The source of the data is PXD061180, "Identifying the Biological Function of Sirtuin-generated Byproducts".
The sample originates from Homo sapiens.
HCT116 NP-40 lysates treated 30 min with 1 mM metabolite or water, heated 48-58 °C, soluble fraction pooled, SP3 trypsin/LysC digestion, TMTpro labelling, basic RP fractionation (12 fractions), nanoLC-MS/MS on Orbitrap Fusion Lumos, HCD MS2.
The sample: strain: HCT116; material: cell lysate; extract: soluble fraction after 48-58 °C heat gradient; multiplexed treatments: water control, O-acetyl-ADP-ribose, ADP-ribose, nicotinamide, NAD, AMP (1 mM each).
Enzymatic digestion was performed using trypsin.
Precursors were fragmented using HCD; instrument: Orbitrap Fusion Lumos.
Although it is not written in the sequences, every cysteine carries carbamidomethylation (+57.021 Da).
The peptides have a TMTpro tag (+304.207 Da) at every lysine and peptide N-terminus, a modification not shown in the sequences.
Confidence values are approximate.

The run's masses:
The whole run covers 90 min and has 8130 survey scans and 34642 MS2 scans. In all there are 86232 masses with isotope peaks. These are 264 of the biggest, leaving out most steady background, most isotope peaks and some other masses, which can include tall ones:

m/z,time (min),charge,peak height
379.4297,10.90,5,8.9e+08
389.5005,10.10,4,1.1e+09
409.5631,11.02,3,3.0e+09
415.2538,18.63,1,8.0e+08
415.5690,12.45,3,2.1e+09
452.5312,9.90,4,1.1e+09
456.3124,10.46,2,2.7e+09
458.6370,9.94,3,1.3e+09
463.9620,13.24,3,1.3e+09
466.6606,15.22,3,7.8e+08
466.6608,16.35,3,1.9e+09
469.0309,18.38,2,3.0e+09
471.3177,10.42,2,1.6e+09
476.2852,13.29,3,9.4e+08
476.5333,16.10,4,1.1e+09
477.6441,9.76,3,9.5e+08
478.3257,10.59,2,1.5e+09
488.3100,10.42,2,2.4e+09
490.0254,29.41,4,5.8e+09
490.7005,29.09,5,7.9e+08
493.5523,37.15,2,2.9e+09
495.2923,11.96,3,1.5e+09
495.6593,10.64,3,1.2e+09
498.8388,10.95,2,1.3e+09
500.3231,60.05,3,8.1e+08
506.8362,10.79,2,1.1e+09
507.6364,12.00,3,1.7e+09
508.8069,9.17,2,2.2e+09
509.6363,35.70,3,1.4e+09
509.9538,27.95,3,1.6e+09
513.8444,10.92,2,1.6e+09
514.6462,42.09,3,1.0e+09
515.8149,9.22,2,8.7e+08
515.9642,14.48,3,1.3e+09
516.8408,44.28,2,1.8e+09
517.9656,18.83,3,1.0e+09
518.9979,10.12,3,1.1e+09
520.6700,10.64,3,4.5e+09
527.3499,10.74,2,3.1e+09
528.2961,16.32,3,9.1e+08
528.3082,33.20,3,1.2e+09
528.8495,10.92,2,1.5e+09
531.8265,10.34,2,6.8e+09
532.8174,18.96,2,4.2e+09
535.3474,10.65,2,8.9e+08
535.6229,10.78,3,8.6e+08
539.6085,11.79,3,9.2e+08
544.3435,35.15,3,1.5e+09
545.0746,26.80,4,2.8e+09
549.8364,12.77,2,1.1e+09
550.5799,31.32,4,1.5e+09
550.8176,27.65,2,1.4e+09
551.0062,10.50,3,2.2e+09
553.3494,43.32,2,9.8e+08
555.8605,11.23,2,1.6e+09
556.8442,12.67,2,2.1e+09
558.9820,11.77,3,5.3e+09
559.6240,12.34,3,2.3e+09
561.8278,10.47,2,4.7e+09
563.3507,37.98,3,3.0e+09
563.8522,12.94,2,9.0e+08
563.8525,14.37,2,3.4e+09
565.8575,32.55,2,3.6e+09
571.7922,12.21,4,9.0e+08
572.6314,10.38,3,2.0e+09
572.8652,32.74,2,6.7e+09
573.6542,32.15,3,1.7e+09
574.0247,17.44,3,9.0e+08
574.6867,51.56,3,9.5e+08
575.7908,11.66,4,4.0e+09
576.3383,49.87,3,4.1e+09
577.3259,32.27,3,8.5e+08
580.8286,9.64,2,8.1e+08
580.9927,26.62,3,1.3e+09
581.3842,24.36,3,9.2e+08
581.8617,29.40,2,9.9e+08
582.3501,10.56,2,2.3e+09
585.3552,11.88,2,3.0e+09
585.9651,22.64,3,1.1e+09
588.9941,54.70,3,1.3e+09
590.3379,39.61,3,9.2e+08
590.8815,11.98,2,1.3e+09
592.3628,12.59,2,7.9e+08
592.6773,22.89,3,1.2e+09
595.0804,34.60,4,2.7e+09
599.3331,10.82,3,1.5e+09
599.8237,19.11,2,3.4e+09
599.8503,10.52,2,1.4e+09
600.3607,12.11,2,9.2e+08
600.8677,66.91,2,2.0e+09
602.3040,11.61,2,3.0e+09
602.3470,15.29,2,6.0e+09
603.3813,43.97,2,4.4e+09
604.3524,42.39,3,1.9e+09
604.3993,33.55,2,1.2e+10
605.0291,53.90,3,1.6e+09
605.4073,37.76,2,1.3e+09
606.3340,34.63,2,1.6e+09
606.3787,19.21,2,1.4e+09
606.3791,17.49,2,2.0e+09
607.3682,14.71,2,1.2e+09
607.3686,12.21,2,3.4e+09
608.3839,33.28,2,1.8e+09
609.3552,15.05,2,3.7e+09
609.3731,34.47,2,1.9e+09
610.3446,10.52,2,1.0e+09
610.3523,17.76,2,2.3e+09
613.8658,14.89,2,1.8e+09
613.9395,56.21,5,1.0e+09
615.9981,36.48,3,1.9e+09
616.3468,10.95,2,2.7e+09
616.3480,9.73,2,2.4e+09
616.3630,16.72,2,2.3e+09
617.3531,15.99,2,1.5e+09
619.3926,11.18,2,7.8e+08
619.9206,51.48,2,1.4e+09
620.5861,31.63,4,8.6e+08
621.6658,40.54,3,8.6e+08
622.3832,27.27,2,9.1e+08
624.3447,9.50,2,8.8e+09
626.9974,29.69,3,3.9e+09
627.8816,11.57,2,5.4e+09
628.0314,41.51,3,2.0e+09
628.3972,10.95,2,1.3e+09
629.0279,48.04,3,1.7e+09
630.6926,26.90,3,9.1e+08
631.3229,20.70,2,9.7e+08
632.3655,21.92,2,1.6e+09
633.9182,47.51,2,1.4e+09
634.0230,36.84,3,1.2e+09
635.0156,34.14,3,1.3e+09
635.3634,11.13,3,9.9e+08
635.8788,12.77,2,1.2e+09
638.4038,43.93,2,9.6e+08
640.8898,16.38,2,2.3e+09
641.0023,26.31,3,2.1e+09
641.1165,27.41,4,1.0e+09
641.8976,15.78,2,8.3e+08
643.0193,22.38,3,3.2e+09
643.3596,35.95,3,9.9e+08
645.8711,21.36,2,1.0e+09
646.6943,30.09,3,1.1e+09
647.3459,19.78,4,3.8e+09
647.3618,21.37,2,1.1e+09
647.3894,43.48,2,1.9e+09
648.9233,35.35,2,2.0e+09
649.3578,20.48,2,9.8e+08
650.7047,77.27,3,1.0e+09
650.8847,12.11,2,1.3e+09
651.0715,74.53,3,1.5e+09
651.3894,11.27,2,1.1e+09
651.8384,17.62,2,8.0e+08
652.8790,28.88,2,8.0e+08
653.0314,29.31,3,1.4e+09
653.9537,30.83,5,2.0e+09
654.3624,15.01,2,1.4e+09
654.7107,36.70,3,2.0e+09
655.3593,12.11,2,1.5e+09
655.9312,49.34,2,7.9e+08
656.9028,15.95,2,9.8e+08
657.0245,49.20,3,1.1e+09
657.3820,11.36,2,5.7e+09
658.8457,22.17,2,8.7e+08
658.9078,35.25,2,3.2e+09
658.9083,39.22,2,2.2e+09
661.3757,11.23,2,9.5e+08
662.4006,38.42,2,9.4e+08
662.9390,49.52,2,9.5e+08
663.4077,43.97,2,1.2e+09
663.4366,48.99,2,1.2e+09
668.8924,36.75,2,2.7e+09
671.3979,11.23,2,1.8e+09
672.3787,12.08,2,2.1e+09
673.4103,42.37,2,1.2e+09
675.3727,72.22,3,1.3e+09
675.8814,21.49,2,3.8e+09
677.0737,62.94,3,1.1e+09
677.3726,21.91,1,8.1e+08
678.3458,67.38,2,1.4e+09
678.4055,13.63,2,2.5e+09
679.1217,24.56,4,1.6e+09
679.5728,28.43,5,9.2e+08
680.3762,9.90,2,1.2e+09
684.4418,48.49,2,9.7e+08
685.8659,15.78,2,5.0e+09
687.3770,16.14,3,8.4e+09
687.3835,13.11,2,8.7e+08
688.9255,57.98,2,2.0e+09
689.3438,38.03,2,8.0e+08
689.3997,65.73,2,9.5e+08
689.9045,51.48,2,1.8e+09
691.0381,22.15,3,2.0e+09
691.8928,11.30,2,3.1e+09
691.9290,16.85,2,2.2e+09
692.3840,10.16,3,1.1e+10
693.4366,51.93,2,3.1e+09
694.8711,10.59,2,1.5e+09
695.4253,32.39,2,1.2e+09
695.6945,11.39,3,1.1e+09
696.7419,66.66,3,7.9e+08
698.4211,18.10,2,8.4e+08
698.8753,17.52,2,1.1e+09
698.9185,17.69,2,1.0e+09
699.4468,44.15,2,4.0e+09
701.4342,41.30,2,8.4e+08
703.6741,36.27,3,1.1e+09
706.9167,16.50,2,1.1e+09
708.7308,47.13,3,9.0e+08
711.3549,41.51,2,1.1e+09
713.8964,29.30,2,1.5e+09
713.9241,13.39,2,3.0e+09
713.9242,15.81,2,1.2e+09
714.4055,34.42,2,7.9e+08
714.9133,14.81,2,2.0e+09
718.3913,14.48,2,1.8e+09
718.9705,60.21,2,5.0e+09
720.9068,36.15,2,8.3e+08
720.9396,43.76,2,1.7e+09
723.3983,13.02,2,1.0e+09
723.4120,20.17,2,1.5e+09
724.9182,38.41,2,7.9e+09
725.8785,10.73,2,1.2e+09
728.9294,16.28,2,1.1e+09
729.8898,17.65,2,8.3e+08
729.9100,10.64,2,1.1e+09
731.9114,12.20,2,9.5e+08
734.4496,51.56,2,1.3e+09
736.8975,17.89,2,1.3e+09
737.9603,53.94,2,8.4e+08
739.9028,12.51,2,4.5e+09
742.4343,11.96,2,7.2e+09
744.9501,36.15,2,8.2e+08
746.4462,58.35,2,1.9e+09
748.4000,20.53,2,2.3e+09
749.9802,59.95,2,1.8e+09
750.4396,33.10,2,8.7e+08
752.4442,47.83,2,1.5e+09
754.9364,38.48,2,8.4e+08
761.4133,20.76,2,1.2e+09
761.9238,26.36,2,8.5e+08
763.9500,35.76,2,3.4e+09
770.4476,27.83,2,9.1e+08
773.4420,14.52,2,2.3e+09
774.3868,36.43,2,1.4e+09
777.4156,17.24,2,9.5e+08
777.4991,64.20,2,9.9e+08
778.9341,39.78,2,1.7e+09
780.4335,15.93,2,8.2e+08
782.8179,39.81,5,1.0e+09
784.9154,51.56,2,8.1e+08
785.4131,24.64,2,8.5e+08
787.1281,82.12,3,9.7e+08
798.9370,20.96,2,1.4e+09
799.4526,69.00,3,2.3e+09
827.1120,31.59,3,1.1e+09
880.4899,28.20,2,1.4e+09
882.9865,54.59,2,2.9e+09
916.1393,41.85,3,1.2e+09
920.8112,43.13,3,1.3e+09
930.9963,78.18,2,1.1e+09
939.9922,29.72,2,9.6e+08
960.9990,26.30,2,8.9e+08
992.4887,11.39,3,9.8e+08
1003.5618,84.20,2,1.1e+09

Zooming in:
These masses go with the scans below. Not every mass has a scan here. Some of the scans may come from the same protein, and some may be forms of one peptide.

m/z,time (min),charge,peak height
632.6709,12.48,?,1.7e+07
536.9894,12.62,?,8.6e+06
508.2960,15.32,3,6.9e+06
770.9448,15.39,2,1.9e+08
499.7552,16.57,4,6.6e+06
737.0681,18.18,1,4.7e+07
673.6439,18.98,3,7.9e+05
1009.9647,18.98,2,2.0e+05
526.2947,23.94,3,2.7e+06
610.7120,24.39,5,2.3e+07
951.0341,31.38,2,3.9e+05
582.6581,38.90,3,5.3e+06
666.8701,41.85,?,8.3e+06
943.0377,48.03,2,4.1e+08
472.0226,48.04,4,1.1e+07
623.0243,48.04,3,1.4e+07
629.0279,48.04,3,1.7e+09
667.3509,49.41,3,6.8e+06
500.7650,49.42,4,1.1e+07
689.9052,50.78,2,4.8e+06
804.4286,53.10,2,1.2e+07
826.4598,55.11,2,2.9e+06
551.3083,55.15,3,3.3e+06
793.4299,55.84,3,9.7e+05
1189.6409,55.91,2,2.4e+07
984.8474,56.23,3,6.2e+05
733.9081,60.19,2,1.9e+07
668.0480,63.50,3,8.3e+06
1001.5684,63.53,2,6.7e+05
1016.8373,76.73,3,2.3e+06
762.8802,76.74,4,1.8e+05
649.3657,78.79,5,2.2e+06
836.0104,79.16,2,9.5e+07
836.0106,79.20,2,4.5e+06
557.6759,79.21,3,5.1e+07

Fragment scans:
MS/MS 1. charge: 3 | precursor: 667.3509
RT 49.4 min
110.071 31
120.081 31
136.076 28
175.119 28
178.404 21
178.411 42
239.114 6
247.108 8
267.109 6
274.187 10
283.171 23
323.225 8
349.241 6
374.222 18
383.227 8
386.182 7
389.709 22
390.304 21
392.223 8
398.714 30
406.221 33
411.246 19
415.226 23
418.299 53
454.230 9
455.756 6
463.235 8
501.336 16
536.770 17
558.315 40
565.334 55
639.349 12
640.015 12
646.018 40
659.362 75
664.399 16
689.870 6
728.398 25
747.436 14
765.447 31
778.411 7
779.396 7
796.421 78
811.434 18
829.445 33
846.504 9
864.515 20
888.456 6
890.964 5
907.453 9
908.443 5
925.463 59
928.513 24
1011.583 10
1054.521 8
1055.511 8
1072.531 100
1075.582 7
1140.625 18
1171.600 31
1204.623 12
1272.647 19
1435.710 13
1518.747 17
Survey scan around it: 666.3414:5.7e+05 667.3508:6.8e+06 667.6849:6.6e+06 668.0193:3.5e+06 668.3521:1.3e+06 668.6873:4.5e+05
Call: IM[Oxidation]YTVFEHTFHVR
How sure: 0.99
Source protein: Glycine--tRNA ligase (GARS1, P41250)
Fragment annotation:
* 1072.531 = y8
* 796.421 = y6
* 659.362 = y5
* 925.463 = y7
* 565.334 = b2
* 418.299 = b1
* 558.315 = y4
* 646.018 = precursor-CH4SO 3+
* 829.445 = b4
* 1171.600 = y9
* 120.081 = imm F
* 765.447 = b4-CH4SO
* 110.071 = imm H
* 398.714 = y6 2+
* 136.076 = imm Y
* 175.119 = y1
* 728.398 = b3
* 928.513 = b5
* 389.709 = y6-H2O 2+
* 390.304 = a1
* 864.515 = b5-CH4SO
* 1272.647 = y10
* 411.246 = y3
* 1140.625 = b7-CH4SO
* 811.434 = b4-H2O
* 536.770 = y8 2+
* 1518.747 = y12-CH4SO
* 501.336 = b2-CH4SO
* 664.399 = b3-CH4SO
* 1435.710 = y11
* 1204.623 = b7
* 274.187 = y2
* 1011.583 = b6-CH4SO
* 907.453 = y7-H2O
* 454.230 = y7-H2O 2+
* 1054.521 = y8-H2O
* 1055.511 = y8-NH3
* 463.235 = y7 2+
* 778.411 = y6-H2O
* 779.396 = y6-NH3
* 1075.582 = b6
* 386.182 = int HTF
* 239.114 = int HT
* 267.109 = int EH
* 908.443 = y7-NH3

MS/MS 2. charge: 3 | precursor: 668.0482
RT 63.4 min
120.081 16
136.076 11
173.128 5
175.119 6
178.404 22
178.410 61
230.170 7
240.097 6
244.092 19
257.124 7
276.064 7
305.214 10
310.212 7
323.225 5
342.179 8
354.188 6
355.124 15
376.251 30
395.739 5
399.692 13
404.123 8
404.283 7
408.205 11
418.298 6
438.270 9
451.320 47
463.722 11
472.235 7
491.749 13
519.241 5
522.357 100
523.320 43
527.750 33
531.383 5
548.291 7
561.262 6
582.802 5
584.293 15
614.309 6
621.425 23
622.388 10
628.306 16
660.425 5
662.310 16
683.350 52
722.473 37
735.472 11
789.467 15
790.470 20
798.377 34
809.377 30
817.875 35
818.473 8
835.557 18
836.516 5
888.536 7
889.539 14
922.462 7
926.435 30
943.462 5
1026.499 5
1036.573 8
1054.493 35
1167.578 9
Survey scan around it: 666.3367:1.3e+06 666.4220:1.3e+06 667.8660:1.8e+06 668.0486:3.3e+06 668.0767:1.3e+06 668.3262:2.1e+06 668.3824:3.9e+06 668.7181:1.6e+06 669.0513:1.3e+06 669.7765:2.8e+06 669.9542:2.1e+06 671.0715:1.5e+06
Call: AFCDQQLLTVAK
How sure: 0.99
Source protein: Glutamyl-tRNA(Gln) amidotransferase subunit A, mitochondrial (QRSL1, Q9H0R6)
Fragment annotation:
* 522.357 = y2
* 683.350 = b3
* 451.320 = y1
* 523.320 = b2
* 722.473 = y4
* 1054.493 = b6
* 798.377 = b4
* 926.435 = b5
* 376.251 = b1
* 621.425 = y3
* 244.092 = int DQ
* 835.557 = y5
* 120.081 = imm F
* 305.214 = cleaved tag
* 1167.578 = b7
* 404.123 = int CDQ
* 276.064 = int CD
* 257.124 = int QQ
* 1026.499 = a6

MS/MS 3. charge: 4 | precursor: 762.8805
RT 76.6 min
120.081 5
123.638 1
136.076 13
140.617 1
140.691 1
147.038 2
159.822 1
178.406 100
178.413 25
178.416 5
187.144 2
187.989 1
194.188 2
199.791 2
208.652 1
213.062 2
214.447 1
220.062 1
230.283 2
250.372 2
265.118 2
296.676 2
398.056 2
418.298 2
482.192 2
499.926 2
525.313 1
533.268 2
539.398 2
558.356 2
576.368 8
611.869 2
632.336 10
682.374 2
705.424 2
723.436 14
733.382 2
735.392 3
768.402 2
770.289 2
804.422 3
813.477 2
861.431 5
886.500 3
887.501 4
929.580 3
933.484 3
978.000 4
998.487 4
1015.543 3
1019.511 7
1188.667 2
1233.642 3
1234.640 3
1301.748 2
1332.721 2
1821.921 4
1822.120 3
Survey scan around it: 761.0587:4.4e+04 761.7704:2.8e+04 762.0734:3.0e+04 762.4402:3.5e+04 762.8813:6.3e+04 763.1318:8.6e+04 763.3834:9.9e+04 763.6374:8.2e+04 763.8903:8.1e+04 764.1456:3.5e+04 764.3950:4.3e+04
Call: LASFYEDGGDEDIVTISQATPSSVSR
How sure: 0.90
Source protein: NSFL1 cofactor p47 (NSFL1C, Q9UNZ2)
Fragment annotation:
* 723.436 = b4
* 136.076 = imm Y
* 632.336 = y6
* 576.368 = b3
* 1019.511 = y10
* 120.081 = imm F
* 1234.640 = y12 M+1
* 886.500 = b5
* 804.422 = y8
* 1015.543 = b6
* 1233.642 = y12
* 558.356 = b3-H2O
* 733.382 = y7
* 705.424 = b4-H2O
* 418.298 = b1
* 1332.721 = y13

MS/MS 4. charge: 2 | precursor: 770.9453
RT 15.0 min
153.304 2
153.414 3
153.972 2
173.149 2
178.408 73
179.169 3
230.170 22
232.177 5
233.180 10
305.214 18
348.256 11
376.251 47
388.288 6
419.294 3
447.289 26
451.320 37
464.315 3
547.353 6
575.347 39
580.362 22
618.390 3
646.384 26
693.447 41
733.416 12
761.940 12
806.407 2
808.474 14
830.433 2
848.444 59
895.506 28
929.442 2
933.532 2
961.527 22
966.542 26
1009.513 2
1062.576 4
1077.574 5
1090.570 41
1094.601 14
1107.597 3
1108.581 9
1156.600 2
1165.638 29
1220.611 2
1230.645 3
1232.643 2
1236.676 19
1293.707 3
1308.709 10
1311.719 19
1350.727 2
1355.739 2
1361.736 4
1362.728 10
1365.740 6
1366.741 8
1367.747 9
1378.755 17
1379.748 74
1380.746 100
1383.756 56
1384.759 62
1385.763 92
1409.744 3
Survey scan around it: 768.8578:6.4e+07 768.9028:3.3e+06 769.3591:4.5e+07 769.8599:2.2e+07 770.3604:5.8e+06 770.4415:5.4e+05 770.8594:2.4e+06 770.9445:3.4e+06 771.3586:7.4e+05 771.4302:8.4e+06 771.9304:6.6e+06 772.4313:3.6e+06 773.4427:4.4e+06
Call: AAQASDLEK
How sure: 0.99
Source protein: Transaldolase (TALDO1, P37837)
Fragment annotation:
* 848.444 = b6
* 376.251 = b1
* 693.447 = y3
* 1090.570 = b8
* 575.347 = b3
* 451.320 = y1
* 1165.638 = y8
* 895.506 = y5
* 966.542 = y6
* 646.384 = b4
* 447.289 = b2
* 961.527 = b7
* 580.362 = y2
* 305.214 = cleaved tag
* 1094.601 = y7
* 808.474 = y4
* 761.940 = precursor-H2O 2+
* 733.416 = b5
* 348.256 = a1
* 547.353 = a3
* 1077.574 = y7-NH3
* 1062.576 = a8
* 419.294 = a2
* 618.390 = a4
* 830.433 = b6-H2O
* 933.532 = a7

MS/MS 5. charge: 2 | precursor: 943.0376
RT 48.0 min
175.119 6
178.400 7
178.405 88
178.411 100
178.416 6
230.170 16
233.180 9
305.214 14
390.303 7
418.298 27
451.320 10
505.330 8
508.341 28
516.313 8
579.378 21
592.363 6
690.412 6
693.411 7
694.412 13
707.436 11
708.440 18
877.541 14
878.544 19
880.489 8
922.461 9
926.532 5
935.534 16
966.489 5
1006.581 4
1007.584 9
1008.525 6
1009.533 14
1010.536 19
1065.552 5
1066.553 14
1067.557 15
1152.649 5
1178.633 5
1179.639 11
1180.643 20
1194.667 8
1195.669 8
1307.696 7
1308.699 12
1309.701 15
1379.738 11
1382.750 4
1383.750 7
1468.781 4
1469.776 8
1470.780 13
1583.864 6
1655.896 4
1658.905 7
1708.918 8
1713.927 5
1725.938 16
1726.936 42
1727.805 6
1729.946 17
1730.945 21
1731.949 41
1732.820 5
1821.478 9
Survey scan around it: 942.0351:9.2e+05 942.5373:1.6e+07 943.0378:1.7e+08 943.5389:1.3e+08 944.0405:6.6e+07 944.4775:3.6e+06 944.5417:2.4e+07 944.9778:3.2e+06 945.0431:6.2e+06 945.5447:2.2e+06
Call: LSSTWEGIQAGK
How sure: 0.99
Source protein: Transaldolase (TALDO1, P37837)
Fragment annotation:
* 508.341 = y2
* 418.298 = b1
* 579.378 = y3
* 305.214 = cleaved tag
* 877.541 = y6
* 707.436 = y4
* 451.320 = y1
* 505.330 = b2
* 390.303 = a1
* 693.411 = b4
* 1008.525 = b6
* 690.412 = y4-NH3
* 592.363 = b3
* 1065.552 = b7
* 1178.633 = b8
* 1006.581 = y7

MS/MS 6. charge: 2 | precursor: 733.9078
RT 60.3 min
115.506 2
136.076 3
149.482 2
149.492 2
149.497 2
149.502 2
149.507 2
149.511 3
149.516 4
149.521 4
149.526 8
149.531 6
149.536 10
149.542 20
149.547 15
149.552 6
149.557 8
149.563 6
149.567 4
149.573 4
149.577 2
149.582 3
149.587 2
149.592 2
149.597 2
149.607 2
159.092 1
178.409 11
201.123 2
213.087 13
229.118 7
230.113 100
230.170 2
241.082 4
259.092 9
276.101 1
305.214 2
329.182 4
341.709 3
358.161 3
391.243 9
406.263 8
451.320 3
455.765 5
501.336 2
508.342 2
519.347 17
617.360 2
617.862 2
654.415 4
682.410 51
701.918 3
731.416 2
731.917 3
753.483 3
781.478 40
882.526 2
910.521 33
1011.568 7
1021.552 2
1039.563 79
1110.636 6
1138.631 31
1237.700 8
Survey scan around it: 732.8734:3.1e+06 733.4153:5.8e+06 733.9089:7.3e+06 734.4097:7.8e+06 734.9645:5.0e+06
Call: TLYVEEVVPN
How sure: 0.99
Source protein: Glycine--tRNA ligase (GARS1, P41250)
Fragment annotation:
* 230.113 = y2
* 1039.563 = b6
* 682.410 = b3
* 781.478 = b4
* 910.521 = b5
* 1138.631 = b7
* 519.347 = b2
* 213.087 = y2-NH3
* 259.092 = int EE
* 406.263 = b1
* 1237.700 = b8
* 1011.568 = a6
* 229.118 = int VE
* 1110.636 = a7
* 329.182 = y3
* 241.082 = int EE-H2O
* 654.415 = a3
* 358.161 = int VEE
* 753.483 = a4
* 136.076 = imm Y
* 305.214 = cleaved tag
* 201.123 = int VE-CO
* 882.526 = a5
* 501.336 = b2-H2O
* 1021.552 = b6-H2O

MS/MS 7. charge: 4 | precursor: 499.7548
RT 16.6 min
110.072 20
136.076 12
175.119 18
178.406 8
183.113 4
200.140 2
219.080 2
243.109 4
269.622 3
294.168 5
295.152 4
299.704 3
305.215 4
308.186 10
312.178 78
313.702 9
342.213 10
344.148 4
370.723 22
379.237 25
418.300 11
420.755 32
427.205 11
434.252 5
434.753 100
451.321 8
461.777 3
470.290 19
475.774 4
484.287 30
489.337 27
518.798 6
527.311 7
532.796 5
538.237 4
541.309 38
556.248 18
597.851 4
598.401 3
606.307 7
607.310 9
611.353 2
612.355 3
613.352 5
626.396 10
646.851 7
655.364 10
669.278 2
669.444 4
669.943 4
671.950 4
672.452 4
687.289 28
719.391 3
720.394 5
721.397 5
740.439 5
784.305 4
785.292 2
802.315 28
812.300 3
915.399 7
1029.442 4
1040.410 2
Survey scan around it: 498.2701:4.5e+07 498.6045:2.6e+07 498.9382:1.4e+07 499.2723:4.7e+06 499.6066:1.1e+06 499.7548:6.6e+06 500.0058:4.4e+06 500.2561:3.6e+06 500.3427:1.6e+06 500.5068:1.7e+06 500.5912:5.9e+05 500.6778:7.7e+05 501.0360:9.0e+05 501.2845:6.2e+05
Call: LAHGGQVNLDMEDHR
How sure: 0.99
Source protein: NSFL1 cofactor p47 (NSFL1C, Q9UNZ2)
Fragment annotation:
* 434.753 = b6 2+
* 312.178 = y2
* 541.309 = b8 2+
* 484.287 = b7 2+
* 802.315 = y6
* 687.289 = y5
* 489.337 = b2
* 370.723 = b5 2+
* 110.072 = imm H
* 556.248 = y4
* 175.119 = y1
* 427.205 = y3
* 418.300 = b1
* 342.213 = b4 2+
* 626.396 = b3
* 655.364 = b10 2+
* 313.702 = b3 2+
* 915.399 = y7
* 646.851 = b10-NH3 2+
* 294.168 = y2-H2O
* 740.439 = b5
* 532.796 = b8-NH3 2+
* 344.148 = y5 2+
* 1029.442 = y8
* 597.851 = b9 2+
* 538.237 = y4-H2O
* 784.305 = y6-H2O
* 243.109 = int GGQ
* 305.215 = cleaved tag
* 295.152 = y2-NH3
* 475.774 = b7-NH3 2+
* 269.622 = y4-H2O 2+
* 598.401 = a3
* 669.278 = y5-H2O
* 785.292 = y6-NH3

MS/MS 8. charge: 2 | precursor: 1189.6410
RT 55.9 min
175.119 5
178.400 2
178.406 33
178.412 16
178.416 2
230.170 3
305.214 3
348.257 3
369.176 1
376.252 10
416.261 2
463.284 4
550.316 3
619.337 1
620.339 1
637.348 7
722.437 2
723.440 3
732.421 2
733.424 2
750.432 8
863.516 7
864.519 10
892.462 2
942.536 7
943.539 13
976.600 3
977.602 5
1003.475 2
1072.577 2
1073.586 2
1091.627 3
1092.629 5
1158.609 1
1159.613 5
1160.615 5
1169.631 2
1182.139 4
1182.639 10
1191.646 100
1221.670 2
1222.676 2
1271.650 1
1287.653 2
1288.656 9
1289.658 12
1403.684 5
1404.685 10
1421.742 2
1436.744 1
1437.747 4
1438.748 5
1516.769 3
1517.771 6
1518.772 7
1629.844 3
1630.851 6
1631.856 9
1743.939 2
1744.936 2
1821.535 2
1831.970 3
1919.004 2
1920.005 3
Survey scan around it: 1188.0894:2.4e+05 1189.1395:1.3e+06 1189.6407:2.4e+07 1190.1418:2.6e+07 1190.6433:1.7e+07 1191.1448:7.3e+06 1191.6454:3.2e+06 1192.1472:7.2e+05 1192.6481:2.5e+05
Call: ASSSILIDESEPTTNIQIR
How sure: 0.99
Source protein: NSFL1 cofactor p47 (NSFL1C, Q9UNZ2)
Fragment annotation:
* 376.252 = b1
* 750.432 = b5
* 863.516 = b6
* 637.348 = b4
* 942.536 = y8
* 175.119 = y1
* 463.284 = b2
* 550.316 = b3
* 1091.627 = b8
* 976.600 = b7
* 348.257 = a1
* 305.214 = cleaved tag
* 722.437 = a5
* 1287.653 = y11
* 732.421 = b5-H2O
* 416.261 = y3
* 619.337 = b4-H2O
* 1158.609 = y10
* 1436.744 = b11

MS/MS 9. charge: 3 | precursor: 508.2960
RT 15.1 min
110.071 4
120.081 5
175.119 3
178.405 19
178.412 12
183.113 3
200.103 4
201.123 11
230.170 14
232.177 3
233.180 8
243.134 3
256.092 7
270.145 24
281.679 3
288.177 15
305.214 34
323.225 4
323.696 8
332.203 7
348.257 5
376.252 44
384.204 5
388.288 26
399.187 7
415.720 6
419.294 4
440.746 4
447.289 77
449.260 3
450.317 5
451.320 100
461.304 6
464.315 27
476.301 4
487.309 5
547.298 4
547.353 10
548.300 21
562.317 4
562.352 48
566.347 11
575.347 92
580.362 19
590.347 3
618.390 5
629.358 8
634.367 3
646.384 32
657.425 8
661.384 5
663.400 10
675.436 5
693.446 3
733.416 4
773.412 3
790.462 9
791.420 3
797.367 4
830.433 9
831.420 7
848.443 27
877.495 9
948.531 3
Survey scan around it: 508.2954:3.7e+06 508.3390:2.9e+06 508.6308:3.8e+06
Compared with scan 4, the neutral mass is about 18.01 Da lighter. Recurring here: scan 4's b1, b2, b3, b4, b5, b6 and y1. Moved by the same mass: scan 4's y2 to 562.352, y3 to 675.436, y4 to 790.462, y5 to 877.495, y6 to 948.531.
Call: AAQASDLE[Dehydrated]K
How sure: 0.80
Lower-ranked matches: AAQASD[Dehydrated]LEK, probability 0.10
Source protein: Transaldolase (TALDO1, P37837)
Fragment annotation under the best match:
* 451.320 = y1
* 575.347 = b3
* 447.289 = b2
* 562.352 = y2
* 376.252 = b1
* 305.214 = cleaved tag
* 646.384 = b4
* 848.443 = b6
* 547.353 = a3
* 790.462 = y4
* 830.433 = b6-H2O
* 877.495 = y5
* 629.358 = b4-NH3
* 657.425 = y3-H2O
* 831.420 = b6-NH3
* 675.436 = y3
* 618.390 = a4
* 348.257 = a1
* 733.416 = b5
* 419.294 = a2
* 200.103 = int AQ
* 948.531 = y6
* 281.679 = y2 2+

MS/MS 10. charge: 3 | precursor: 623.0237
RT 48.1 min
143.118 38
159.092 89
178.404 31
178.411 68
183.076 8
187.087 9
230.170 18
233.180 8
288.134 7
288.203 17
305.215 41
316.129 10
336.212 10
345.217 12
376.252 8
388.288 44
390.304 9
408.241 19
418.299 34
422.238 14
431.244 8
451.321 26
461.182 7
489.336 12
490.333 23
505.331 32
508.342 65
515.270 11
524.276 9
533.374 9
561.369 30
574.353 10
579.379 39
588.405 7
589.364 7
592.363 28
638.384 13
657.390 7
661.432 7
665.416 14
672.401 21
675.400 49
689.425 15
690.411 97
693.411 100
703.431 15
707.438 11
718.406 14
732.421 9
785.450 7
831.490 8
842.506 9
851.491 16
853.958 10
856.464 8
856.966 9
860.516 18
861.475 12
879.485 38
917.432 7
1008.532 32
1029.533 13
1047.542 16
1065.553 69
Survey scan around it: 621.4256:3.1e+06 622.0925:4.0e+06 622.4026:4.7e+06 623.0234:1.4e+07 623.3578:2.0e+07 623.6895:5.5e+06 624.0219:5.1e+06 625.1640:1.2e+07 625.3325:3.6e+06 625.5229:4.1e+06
Call: none found

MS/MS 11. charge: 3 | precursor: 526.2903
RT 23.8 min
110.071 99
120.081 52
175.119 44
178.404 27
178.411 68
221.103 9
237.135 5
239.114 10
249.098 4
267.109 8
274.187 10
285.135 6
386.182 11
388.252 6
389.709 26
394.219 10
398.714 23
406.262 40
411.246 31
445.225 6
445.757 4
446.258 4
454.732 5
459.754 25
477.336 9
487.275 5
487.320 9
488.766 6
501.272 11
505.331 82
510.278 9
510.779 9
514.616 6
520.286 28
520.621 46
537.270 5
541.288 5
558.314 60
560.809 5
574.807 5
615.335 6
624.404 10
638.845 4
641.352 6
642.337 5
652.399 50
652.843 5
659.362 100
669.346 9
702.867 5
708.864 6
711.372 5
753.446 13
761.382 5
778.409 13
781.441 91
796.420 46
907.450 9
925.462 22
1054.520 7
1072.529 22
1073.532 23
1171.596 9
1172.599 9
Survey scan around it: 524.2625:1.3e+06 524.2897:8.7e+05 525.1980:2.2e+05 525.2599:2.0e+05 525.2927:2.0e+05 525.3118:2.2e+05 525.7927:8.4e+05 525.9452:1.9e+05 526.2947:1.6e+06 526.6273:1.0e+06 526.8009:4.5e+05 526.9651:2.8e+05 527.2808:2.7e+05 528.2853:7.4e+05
Compared with scan 1, this peptide measures about 423.18 Da lighter. Shared peaks include that scan's y3, y4, y5, y6, y6 2+, y7, y8 and y9. Shifted by that mass: that scan's b4 to 406.262 (b1 here), b5 to 505.331 (b2 here), b6 to 652.399 (b3 here), b7 to 781.441 (b4 here).
Call: TVFEHTFHVR
How sure: 0.99
Source protein: Glycine--tRNA ligase (GARS1, P41250)
Fragment annotation:
* 659.362 = y5
* 110.071 = imm H
* 781.441 = b4
* 505.331 = b2
* 558.314 = y4
* 120.081 = imm F
* 652.399 = b3
* 520.621 = precursor-H2O 3+ M+1
* 796.420 = y6
* 175.119 = y1
* 406.262 = b1
* 411.246 = y3
* 520.286 = precursor-H2O 3+
* 389.709 = y6-H2O 2+
* 459.754 = b5 2+
* 398.714 = y6 2+
* 1073.532 = y8 M+1
* 925.462 = y7
* 1072.529 = y8
* 753.446 = a4
* 778.409 = y6-H2O
* 386.182 = int HTF
* 501.272 = b6-H2O 2+
* 274.187 = y2
* 624.404 = a3
* 239.114 = int HT
* 394.219 = y3-NH3
* 1172.599 = y9 M+1
* 477.336 = a2
* 487.320 = b2-H2O
* 510.779 = b6 2+ M+1
* 221.103 = int HT-H2O
* 907.450 = y7-H2O
* 1171.596 = y9
* 510.278 = b6 2+
* 267.109 = int EH
* 1054.520 = y8-H2O
* 641.352 = y5-H2O
* 285.135 = int FH
* 237.135 = int HV
* 541.288 = y4-NH3
* 642.337 = y5-NH3
* 574.807 = b7-H2O 2+
* 249.098 = int EH-H2O

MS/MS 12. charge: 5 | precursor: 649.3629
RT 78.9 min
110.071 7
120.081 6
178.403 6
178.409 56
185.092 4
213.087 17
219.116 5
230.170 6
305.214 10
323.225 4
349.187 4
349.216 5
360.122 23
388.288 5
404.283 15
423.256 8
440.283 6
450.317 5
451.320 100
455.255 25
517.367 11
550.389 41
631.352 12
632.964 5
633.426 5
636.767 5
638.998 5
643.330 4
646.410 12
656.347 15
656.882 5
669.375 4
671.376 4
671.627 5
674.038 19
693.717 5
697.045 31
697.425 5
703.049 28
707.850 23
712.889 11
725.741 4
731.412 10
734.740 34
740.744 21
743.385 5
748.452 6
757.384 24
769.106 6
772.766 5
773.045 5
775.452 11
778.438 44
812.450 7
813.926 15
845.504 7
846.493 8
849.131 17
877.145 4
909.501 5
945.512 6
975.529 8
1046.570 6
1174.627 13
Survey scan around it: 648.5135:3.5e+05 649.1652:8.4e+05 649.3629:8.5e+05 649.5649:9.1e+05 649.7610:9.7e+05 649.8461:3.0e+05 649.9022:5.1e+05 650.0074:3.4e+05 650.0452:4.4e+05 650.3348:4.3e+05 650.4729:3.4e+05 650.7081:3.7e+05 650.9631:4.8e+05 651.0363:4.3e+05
Call: no reliable match

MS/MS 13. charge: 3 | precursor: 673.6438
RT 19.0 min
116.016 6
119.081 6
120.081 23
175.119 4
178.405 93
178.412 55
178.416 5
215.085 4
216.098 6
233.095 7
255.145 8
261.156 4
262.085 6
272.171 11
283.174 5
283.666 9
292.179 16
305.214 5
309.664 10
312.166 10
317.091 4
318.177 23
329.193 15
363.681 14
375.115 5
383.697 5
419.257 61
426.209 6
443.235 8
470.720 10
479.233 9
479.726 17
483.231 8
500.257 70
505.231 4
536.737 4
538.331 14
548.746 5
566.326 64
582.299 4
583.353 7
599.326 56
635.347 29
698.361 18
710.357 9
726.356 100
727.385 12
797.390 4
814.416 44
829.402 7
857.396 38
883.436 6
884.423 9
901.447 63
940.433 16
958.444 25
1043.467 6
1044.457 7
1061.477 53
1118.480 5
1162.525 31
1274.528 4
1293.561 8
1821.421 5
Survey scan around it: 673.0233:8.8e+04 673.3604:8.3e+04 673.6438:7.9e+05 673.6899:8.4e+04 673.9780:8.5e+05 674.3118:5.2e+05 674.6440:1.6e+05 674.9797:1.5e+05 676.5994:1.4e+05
Call: NFCMTCSSQVGNGPR
How sure: 0.99
Source protein: E3 ubiquitin-protein ligase rififylin (RFFL, Q8WZ73)
Fragment annotation:
* 726.356 = b3
* 500.257 = y5
* 566.326 = b2
* 901.447 = y9
* 419.257 = b1
* 599.326 = y6
* 1061.477 = y10
* 814.416 = y8
* 857.396 = b4
* 1162.525 = y11
* 958.444 = b5
* 120.081 = imm F
* 698.361 = a3
* 940.433 = b5-H2O
* 329.193 = y3
* 538.331 = a2
* 727.385 = y7
* 272.171 = y2
* 312.166 = y3-NH3
* 884.423 = y9-NH3
* 710.357 = y7-NH3
* 443.235 = y4
* 483.231 = y5-NH3
* 255.145 = y2-NH3
* 1293.561 = y12
* 829.402 = a4
* 233.095 = int MT
* 1044.457 = y10-NH3
* 216.098 = int SQ
* 262.085 = int TC
* 426.209 = y4-NH3
* 1043.467 = y10-H2O
* 883.436 = y9-H2O
* 1118.480 = b6
* 305.214 = cleaved tag
* 1274.528 = b8-H2O
* 215.085 = int MT-H2O
* 797.390 = y8-NH3
* 582.299 = y6-NH3
* 175.119 = y1

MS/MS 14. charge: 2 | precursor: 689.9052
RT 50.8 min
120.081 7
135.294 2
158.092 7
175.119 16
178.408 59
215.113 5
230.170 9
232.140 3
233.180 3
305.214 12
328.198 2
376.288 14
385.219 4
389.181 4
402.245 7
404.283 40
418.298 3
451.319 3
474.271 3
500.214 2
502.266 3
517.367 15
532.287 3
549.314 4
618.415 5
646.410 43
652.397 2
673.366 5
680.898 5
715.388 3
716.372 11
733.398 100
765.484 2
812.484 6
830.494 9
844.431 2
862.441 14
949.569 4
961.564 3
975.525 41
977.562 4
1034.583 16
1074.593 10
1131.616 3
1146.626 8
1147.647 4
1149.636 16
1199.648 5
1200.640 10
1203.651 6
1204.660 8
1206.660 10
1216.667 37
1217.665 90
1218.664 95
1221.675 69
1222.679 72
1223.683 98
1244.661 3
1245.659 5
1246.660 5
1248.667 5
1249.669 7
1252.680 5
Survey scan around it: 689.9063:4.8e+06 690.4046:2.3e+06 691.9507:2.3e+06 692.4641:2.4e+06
Call: VIEPSFGLGR
How sure: 0.99
Source protein: Glycine--tRNA ligase (GARS1, P41250)
Fragment annotation:
* 733.398 = y7
* 646.410 = b3
* 975.525 = y9
* 404.283 = b1
* 175.119 = y1
* 1034.583 = b7
* 517.367 = b2
* 376.288 = a1
* 862.441 = y8
* 305.214 = cleaved tag
* 716.372 = y7-NH3
* 830.494 = b5
* 402.245 = y4
* 158.092 = y1-NH3
* 120.081 = imm F
* 812.484 = b5-H2O
* 680.898 = precursor-H2O 2+
* 618.415 = a3
* 215.113 = y2-NH3
* 549.314 = y5
* 977.562 = b6
* 949.569 = a6
* 385.219 = y4-NH3
* 389.181 = int PSFG
* 502.266 = int PSFGL
* 532.287 = y5-NH3
* 715.388 = y7-H2O
* 232.140 = y2
* 328.198 = y3-NH3
* 844.431 = y8-H2O

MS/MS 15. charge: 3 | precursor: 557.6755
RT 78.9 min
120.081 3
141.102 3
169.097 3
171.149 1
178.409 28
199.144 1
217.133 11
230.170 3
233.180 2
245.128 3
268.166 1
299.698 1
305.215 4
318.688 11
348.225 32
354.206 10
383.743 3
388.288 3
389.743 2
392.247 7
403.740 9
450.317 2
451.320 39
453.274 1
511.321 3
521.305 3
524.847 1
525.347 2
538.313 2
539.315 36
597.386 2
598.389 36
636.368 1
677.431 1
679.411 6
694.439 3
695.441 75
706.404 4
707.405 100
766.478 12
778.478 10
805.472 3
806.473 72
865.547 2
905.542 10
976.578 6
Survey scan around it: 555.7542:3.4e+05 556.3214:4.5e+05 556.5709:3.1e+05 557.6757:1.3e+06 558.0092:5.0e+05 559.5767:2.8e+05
Call: SFPAVVAPFK
How sure: 0.99
Source protein: Glycine--tRNA ligase (GARS1, P41250)
Fragment annotation:
* 707.405 = b4
* 695.441 = y3
* 806.473 = b5
* 451.320 = y1
* 598.389 = y2
* 539.315 = b2
* 348.225 = y3 2+
* 766.478 = y4
* 217.133 = int FP-CO
* 905.542 = b6
* 778.478 = a5
* 392.247 = b1
* 976.578 = b7
* 679.411 = a4
* 305.215 = cleaved tag
* 120.081 = imm F
* 141.102 = int PA-CO
* 245.128 = int FP
* 521.305 = b2-H2O
* 511.321 = a2
* 383.743 = y4 2+
* 169.097 = int PA
* 865.547 = y5
* 199.144 = int VV
* 636.368 = b3
* 171.149 = int VV-CO
* 299.698 = y2 2+
* 268.166 = int PAV
* 677.431 = y3-H2O

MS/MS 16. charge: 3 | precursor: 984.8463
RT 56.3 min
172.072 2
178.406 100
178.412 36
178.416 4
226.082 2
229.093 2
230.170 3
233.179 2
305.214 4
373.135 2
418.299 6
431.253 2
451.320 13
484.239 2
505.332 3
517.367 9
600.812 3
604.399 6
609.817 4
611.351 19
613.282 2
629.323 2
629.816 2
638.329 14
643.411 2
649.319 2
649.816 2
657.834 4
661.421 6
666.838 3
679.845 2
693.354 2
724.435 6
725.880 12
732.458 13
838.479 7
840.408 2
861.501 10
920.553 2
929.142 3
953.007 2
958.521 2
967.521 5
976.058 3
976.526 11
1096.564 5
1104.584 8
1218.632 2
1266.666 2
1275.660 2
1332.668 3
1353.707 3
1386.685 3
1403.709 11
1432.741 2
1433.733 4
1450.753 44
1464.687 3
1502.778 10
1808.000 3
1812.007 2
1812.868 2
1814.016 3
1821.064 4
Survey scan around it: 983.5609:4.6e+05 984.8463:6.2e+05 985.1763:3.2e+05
Call: LVSGAEDQNGGAVPSGLEENLCK
How sure: 0.99
Source protein: E3 ubiquitin-protein ligase rififylin (RFFL, Q8WZ73)
Fragment annotation:
* 1450.753 = y10
* 611.351 = y2
* 451.320 = y1
* 732.458 = b5
* 725.880 = y10 2+
* 976.526 = b7
* 1403.709 = b12
* 1502.778 = b13
* 861.501 = b6
* 517.367 = b2
* 1104.584 = b8
* 838.479 = y4
* 604.399 = b3
* 661.421 = b4
* 418.299 = b1
* 724.435 = y3
* 1096.564 = y6
* 967.521 = y5
* 1433.733 = y10-NH3
* 305.214 = cleaved tag
* 1386.685 = b12-NH3
* 1332.668 = b11
* 1353.707 = y9
* 613.282 = int PSGLEE
* 484.239 = int PSGLE
* 373.135 = int EDQ
* 172.072 = int NG
* 1218.632 = b9
* 1275.660 = b10
* 643.411 = b4-H2O
* 1266.666 = y8
* 229.093 = int NGG
* 958.521 = b7-H2O
* 1432.741 = y10-H2O

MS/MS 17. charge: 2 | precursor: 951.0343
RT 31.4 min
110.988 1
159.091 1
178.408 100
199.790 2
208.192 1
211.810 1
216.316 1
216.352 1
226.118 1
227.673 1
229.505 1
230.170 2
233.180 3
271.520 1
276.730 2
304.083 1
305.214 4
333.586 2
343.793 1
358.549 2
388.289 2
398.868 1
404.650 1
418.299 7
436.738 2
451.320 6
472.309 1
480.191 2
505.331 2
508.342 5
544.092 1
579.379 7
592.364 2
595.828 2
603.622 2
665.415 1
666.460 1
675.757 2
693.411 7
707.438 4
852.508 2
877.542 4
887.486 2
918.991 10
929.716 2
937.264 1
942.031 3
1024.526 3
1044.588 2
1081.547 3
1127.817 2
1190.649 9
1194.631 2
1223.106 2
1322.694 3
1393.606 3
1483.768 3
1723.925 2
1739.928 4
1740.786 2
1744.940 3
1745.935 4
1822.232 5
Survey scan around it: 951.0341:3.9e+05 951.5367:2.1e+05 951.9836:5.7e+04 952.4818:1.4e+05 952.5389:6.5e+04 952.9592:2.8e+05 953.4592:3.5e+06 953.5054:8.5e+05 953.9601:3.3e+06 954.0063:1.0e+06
Compared with scan 5, the neutral mass is about 15.99 Da heavier. Recurring here: scan 5's b2, b3, b4, y1, y2, y3, y4 and y6. Shifted by that mass: that scan's b6 to 1024.526, b7 to 1081.547, b8 to 1194.631.
Call: LSSTW[Oxidation]EGIQAGK
How sure: 0.75
Source protein: Transaldolase (TALDO1, P37837), if the peptide is right
Fragment annotation:
* 1190.649 = y8-H2O
* 693.411 = b4
* 418.299 = b1
* 579.379 = y3
* 451.320 = y1
* 508.342 = y2
* 707.438 = y4
* 305.214 = cleaved tag
* 877.542 = y6
* 1081.547 = b7
* 1483.768 = y11
* 1024.526 = b6
* 942.031 = precursor-H2O 2+
* 1322.694 = b9
* 1194.631 = b8
* 505.331 = b2
* 595.828 = y8-H2O 2+
* 592.364 = b3
* 665.415 = a4
* 159.091 = imm W

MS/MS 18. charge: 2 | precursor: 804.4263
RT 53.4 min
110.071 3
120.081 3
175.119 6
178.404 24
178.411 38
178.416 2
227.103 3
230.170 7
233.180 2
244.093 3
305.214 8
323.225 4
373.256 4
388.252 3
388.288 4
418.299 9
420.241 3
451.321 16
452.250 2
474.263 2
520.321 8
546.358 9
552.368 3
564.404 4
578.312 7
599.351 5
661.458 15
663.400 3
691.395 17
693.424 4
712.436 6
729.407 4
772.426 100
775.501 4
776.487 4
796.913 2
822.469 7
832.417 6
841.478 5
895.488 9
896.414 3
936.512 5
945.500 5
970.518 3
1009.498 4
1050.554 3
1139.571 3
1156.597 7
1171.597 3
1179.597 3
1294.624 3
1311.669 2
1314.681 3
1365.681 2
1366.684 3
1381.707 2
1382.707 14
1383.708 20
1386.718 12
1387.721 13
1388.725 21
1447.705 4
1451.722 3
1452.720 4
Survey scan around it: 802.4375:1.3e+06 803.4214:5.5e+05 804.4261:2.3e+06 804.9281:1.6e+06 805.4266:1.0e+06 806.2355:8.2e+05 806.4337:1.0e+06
Call: M[Oxidation]WEELPEVVR
How sure: 0.90
Source protein: D-beta-hydroxybutyrate dehydrogenase, mitochondrial (BDH1, Q02338)
Fragment annotation:
* 772.426 = precursor-CH4SO 2+
* 305.214 = cleaved tag
* 1156.597 = y9
* 175.119 = y1
* 832.417 = b4-CH4SO
* 712.436 = y6
* 945.500 = b5-CH4SO
* 599.351 = y5
* 841.478 = y7
* 1009.498 = b5
* 373.256 = y3
* 896.414 = b4
* 970.518 = y8
* 1171.597 = b7-CH4SO
* 1139.571 = y9-NH3
* 452.250 = b1

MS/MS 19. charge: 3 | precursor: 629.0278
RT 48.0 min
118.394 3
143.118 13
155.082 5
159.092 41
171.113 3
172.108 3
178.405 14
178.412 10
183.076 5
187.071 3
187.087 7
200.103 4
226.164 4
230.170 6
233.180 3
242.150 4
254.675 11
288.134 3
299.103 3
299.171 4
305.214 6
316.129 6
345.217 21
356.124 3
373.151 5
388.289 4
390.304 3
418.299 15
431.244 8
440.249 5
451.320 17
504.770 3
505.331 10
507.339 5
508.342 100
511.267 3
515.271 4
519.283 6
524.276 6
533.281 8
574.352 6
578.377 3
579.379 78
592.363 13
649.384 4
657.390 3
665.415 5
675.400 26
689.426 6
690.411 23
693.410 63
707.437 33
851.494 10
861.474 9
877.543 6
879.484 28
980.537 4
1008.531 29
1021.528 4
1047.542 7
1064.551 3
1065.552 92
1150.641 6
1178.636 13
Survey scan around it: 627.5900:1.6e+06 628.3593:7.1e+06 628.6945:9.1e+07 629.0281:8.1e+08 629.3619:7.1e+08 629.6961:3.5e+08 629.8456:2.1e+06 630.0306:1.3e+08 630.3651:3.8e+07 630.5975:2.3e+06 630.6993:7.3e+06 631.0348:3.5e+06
The same neutral mass as scan 5, at another charge and at about the same time. Shared peaks include scan 5's b6, b7, b8, y1, y2, y3, y4 and y6.
Call: LSSTWEGIQAGK
How sure: 0.99
Source protein: Transaldolase (TALDO1, P37837)
Fragment annotation:
* 508.342 = y2
* 1065.552 = b7
* 579.379 = y3
* 693.410 = b4
* 159.092 = imm W
* 707.437 = y4
* 1008.531 = b6
* 879.484 = b5
* 675.400 = b4-H2O
* 690.411 = y4-NH3
* 451.320 = y1
* 418.299 = b1
* 1178.636 = b8
* 592.363 = b3
* 143.118 = int GI-CO
* 254.675 = y2 2+
* 505.331 = b2
* 851.494 = a5
* 861.474 = b5-H2O
* 1047.542 = b7-H2O
* 305.214 = cleaved tag
* 574.352 = b3-H2O
* 877.543 = y6
* 316.129 = int WE
* 1150.641 = a8
* 689.426 = y4-H2O
* 373.151 = int WEG
* 665.415 = a4
* 980.537 = a6
* 299.171 = int GIQ
* 200.103 = int QA
* 242.150 = int IQ
* 226.164 = y1 2+
* 171.113 = int GI
* 288.134 = int TW
* 187.071 = int EG
* 390.304 = a1
* 172.108 = int QA-CO

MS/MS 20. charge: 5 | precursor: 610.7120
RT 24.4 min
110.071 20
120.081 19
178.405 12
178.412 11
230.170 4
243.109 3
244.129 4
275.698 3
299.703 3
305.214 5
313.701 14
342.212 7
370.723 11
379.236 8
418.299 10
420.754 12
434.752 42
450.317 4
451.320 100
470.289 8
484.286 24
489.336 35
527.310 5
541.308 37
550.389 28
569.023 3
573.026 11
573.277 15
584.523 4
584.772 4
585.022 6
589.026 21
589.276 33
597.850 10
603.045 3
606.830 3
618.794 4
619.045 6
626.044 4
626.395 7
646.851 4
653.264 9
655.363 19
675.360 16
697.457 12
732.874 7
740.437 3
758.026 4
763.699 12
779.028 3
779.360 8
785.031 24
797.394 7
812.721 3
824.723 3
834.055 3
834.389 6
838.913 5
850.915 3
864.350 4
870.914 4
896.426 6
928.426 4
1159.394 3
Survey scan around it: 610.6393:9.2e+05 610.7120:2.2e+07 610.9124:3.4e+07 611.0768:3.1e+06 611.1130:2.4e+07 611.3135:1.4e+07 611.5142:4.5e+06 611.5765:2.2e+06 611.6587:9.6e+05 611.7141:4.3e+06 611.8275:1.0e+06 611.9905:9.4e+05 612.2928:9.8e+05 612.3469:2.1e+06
Relative to scan 7, the neutral mass is about 1053.53 Da heavier. The peaks in common include that scan's b4 2+, b5, b5 2+, b6 2+, b7 2+, b8 2+, b9 2+ and b10 2+. Shifted by that mass, divided by the ion's charge: scan 7's y5 2+ to 870.914 (y11 2+ here).
Call: LAHGGQVNLDM[Oxidation]EDHRDEDFVK
How sure: 0.99
Source protein: NSFL1 cofactor p47 (NSFL1C, Q9UNZ2)
Fragment annotation:
* 451.320 = y1
* 434.752 = b6 2+
* 541.308 = b8 2+
* 489.336 = b2
* 550.389 = y2
* 785.031 = b18 3+
* 484.286 = b7 2+
* 110.071 = imm H
* 655.363 = b10 2+
* 120.081 = imm F
* 675.360 = y8 2+
* 313.701 = b3 2+
* 697.457 = y3
* 370.723 = b5 2+
* 418.299 = b1
* 597.850 = b9 2+
* 342.212 = b4 2+
* 797.394 = y10 2+
* 626.395 = b3
* 732.874 = y9 2+
* 834.389 = b19 3+ M+1
* 896.426 = y12-CH4SO 2+
* 305.214 = cleaved tag
* 838.913 = y11-CH4SO 2+
* 928.426 = y12 2+
* 870.914 = y11 2+
* 646.851 = b10-NH3 2+
* 834.055 = b19 3+
* 243.109 = int GGQ
* 275.698 = y2 2+
* 850.915 = b13 2+
* 606.830 = y7 2+
* 740.437 = b5

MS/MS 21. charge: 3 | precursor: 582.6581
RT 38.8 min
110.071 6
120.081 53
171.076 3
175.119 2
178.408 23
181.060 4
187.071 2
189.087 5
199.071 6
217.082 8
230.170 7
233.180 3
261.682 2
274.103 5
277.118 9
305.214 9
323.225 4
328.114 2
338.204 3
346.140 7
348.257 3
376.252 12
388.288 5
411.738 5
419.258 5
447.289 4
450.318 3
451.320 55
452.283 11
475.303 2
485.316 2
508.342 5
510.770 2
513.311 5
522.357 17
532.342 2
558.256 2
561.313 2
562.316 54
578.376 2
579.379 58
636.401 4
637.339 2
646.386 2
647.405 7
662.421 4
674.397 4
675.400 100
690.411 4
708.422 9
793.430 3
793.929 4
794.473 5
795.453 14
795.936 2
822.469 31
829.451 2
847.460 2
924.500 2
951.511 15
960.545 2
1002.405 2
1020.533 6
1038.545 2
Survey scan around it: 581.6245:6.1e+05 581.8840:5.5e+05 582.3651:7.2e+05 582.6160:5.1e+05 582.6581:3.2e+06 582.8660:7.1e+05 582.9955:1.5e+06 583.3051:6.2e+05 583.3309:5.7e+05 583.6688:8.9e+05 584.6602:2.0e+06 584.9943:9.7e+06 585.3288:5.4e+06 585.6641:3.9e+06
Call: AADLFESEGAK
How sure: 0.99
Source protein: Glutamyl-tRNA(Gln) amidotransferase subunit A, mitochondrial (QRSL1, Q9H0R6)
Fragment annotation:
* 675.400 = b4
* 579.379 = y3
* 451.320 = y1
* 562.316 = b3
* 120.081 = imm F
* 822.469 = b5
* 522.357 = y2
* 951.511 = b6
* 795.453 = y5
* 376.252 = b1
* 708.422 = y4
* 277.118 = int FE
* 305.214 = cleaved tag
* 217.082 = int ES
* 647.405 = a4
* 199.071 = int ES-H2O
* 1020.533 = b7-H2O
* 189.087 = int ES-CO
* 274.103 = int SEG
* 794.473 = a5
* 447.289 = b2
* 690.411 = y4-H2O
* 348.257 = a1
* 187.071 = int AD
* 924.500 = y6
* 261.682 = y2 2+
* 1038.545 = b7

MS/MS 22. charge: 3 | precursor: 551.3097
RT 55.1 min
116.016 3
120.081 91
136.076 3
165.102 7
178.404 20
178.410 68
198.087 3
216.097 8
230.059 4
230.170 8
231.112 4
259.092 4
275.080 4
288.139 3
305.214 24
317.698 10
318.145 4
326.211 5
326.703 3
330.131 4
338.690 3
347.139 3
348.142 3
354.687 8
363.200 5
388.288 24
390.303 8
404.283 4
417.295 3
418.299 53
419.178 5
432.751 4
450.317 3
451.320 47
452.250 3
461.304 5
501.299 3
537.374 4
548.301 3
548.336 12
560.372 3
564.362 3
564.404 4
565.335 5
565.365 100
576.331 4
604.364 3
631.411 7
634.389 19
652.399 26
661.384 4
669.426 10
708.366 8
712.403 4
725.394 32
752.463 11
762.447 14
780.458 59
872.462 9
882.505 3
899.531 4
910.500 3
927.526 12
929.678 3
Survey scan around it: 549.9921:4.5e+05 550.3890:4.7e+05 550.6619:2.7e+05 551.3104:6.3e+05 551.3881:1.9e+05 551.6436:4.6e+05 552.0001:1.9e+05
Call: LFSQFCNK
How sure: 0.99
Source protein: Protein-lysine N-trimethyltransferase SMYD5 (SMYD5, Q6GMV2)
Fragment annotation:
* 565.365 = b2
* 120.081 = imm F
* 780.458 = b4
* 418.299 = b1
* 451.320 = y1
* 725.394 = y3
* 652.399 = b3
* 305.214 = cleaved tag
* 634.389 = b3-H2O
* 762.447 = b4-H2O
* 548.336 = y2-NH3
* 927.526 = b5
* 752.463 = a4
* 872.462 = y4
* 216.097 = int SQ
* 390.303 = a1
* 708.366 = y3-NH3
* 354.687 = y3-NH3 2+
* 363.200 = y3 2+
* 899.531 = a5
* 275.080 = int CN
* 537.374 = a2
* 910.500 = b5-NH3
* 198.087 = int SQ-H2O

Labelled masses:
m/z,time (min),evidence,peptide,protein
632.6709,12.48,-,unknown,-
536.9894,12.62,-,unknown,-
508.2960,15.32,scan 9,AAQASDLE[Dehydrated]K (site uncertain),TALDO1
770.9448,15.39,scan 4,AAQASDLEK,TALDO1
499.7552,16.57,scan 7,LAHGGQVNLDMEDHR,NSFL1C
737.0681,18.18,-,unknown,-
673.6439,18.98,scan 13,NFCMTCSSQVGNGPR,RFFL
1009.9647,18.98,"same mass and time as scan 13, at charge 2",NFCMTCSSQVGNGPR,RFFL
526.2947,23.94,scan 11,TVFEHTFHVR,GARS1
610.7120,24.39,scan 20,LAHGGQVNLDM[Oxidation]EDHRDEDFVK,NSFL1C
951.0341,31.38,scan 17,LSSTW[Oxidation]EGIQAGK (uncertain),"TALDO1, if the peptide is right"
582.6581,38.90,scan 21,AADLFESEGAK,QRSL1
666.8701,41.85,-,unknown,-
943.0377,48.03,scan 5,LSSTWEGIQAGK,TALDO1
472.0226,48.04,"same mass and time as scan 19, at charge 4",LSSTWEGIQAGK,TALDO1
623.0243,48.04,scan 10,unknown,-
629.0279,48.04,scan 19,LSSTWEGIQAGK,TALDO1
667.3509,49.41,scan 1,IM[Oxidation]YTVFEHTFHVR,GARS1
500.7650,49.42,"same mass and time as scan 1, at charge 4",IM[Oxidation]YTVFEHTFHVR,GARS1
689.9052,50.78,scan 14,VIEPSFGLGR,GARS1
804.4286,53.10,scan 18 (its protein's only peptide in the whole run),M[Oxidation]WEELPEVVR,BDH1 (rests on one peptide)
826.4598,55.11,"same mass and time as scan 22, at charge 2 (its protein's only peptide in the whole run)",LFSQFCNK,SMYD5 (rests on one peptide)
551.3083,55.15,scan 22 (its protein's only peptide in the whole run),LFSQFCNK,SMYD5 (rests on one peptide)
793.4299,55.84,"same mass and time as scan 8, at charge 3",ASSSILIDESEPTTNIQIR,NSFL1C
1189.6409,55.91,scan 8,ASSSILIDESEPTTNIQIR,NSFL1C
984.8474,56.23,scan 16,LVSGAEDQNGGAVPSGLEENLCK,RFFL
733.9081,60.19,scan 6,TLYVEEVVPN,GARS1
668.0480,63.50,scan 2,AFCDQQLLTVAK,QRSL1
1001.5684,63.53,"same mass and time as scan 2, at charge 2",AFCDQQLLTVAK,QRSL1
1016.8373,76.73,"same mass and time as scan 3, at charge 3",LASFYEDGGDEDIVTISQATPSSVSR,NSFL1C
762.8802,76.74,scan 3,LASFYEDGGDEDIVTISQATPSSVSR,NSFL1C
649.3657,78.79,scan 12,unknown,-
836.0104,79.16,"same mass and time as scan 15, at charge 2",SFPAVVAPFK,GARS1
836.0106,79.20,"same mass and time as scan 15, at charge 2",SFPAVVAPFK,GARS1
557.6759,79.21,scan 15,SFPAVVAPFK,GARS1

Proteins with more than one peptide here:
- Scans 1, 6, 11, 14 and 15: 5 peptides of Glycine--tRNA ligase (GARS1, P41250). These scans cover residues 564-596 and 606-615 of its 739 residues.
- Scans 2 and 21: 2 peptides of Glutamyl-tRNA(Gln) amidotransferase subunit A, mitochondrial (QRSL1, Q9H0R6). These scans cover residues 301-311 and 481-492 of its 528 residues.
- Scans 3, 7, 8 and 20: 4 peptides of NSFL1 cofactor p47 (NSFL1C, Q9UNZ2). These scans cover residues 38-63, 225-245 and 283-301 of its 370 residues.
- Scans 4, 5, 9 and 19: 2 peptides of Transaldolase (TALDO1, P37837). These scans cover residues 143-154 and 278-286 of its 337 residues. Scan 17 may belong here too.
- Scans 13 and 16: 2 peptides of E3 ubiquitin-protein ligase rififylin (RFFL, Q8WZ73). These scans cover residues 69-83 and 295-317 of its 363 residues.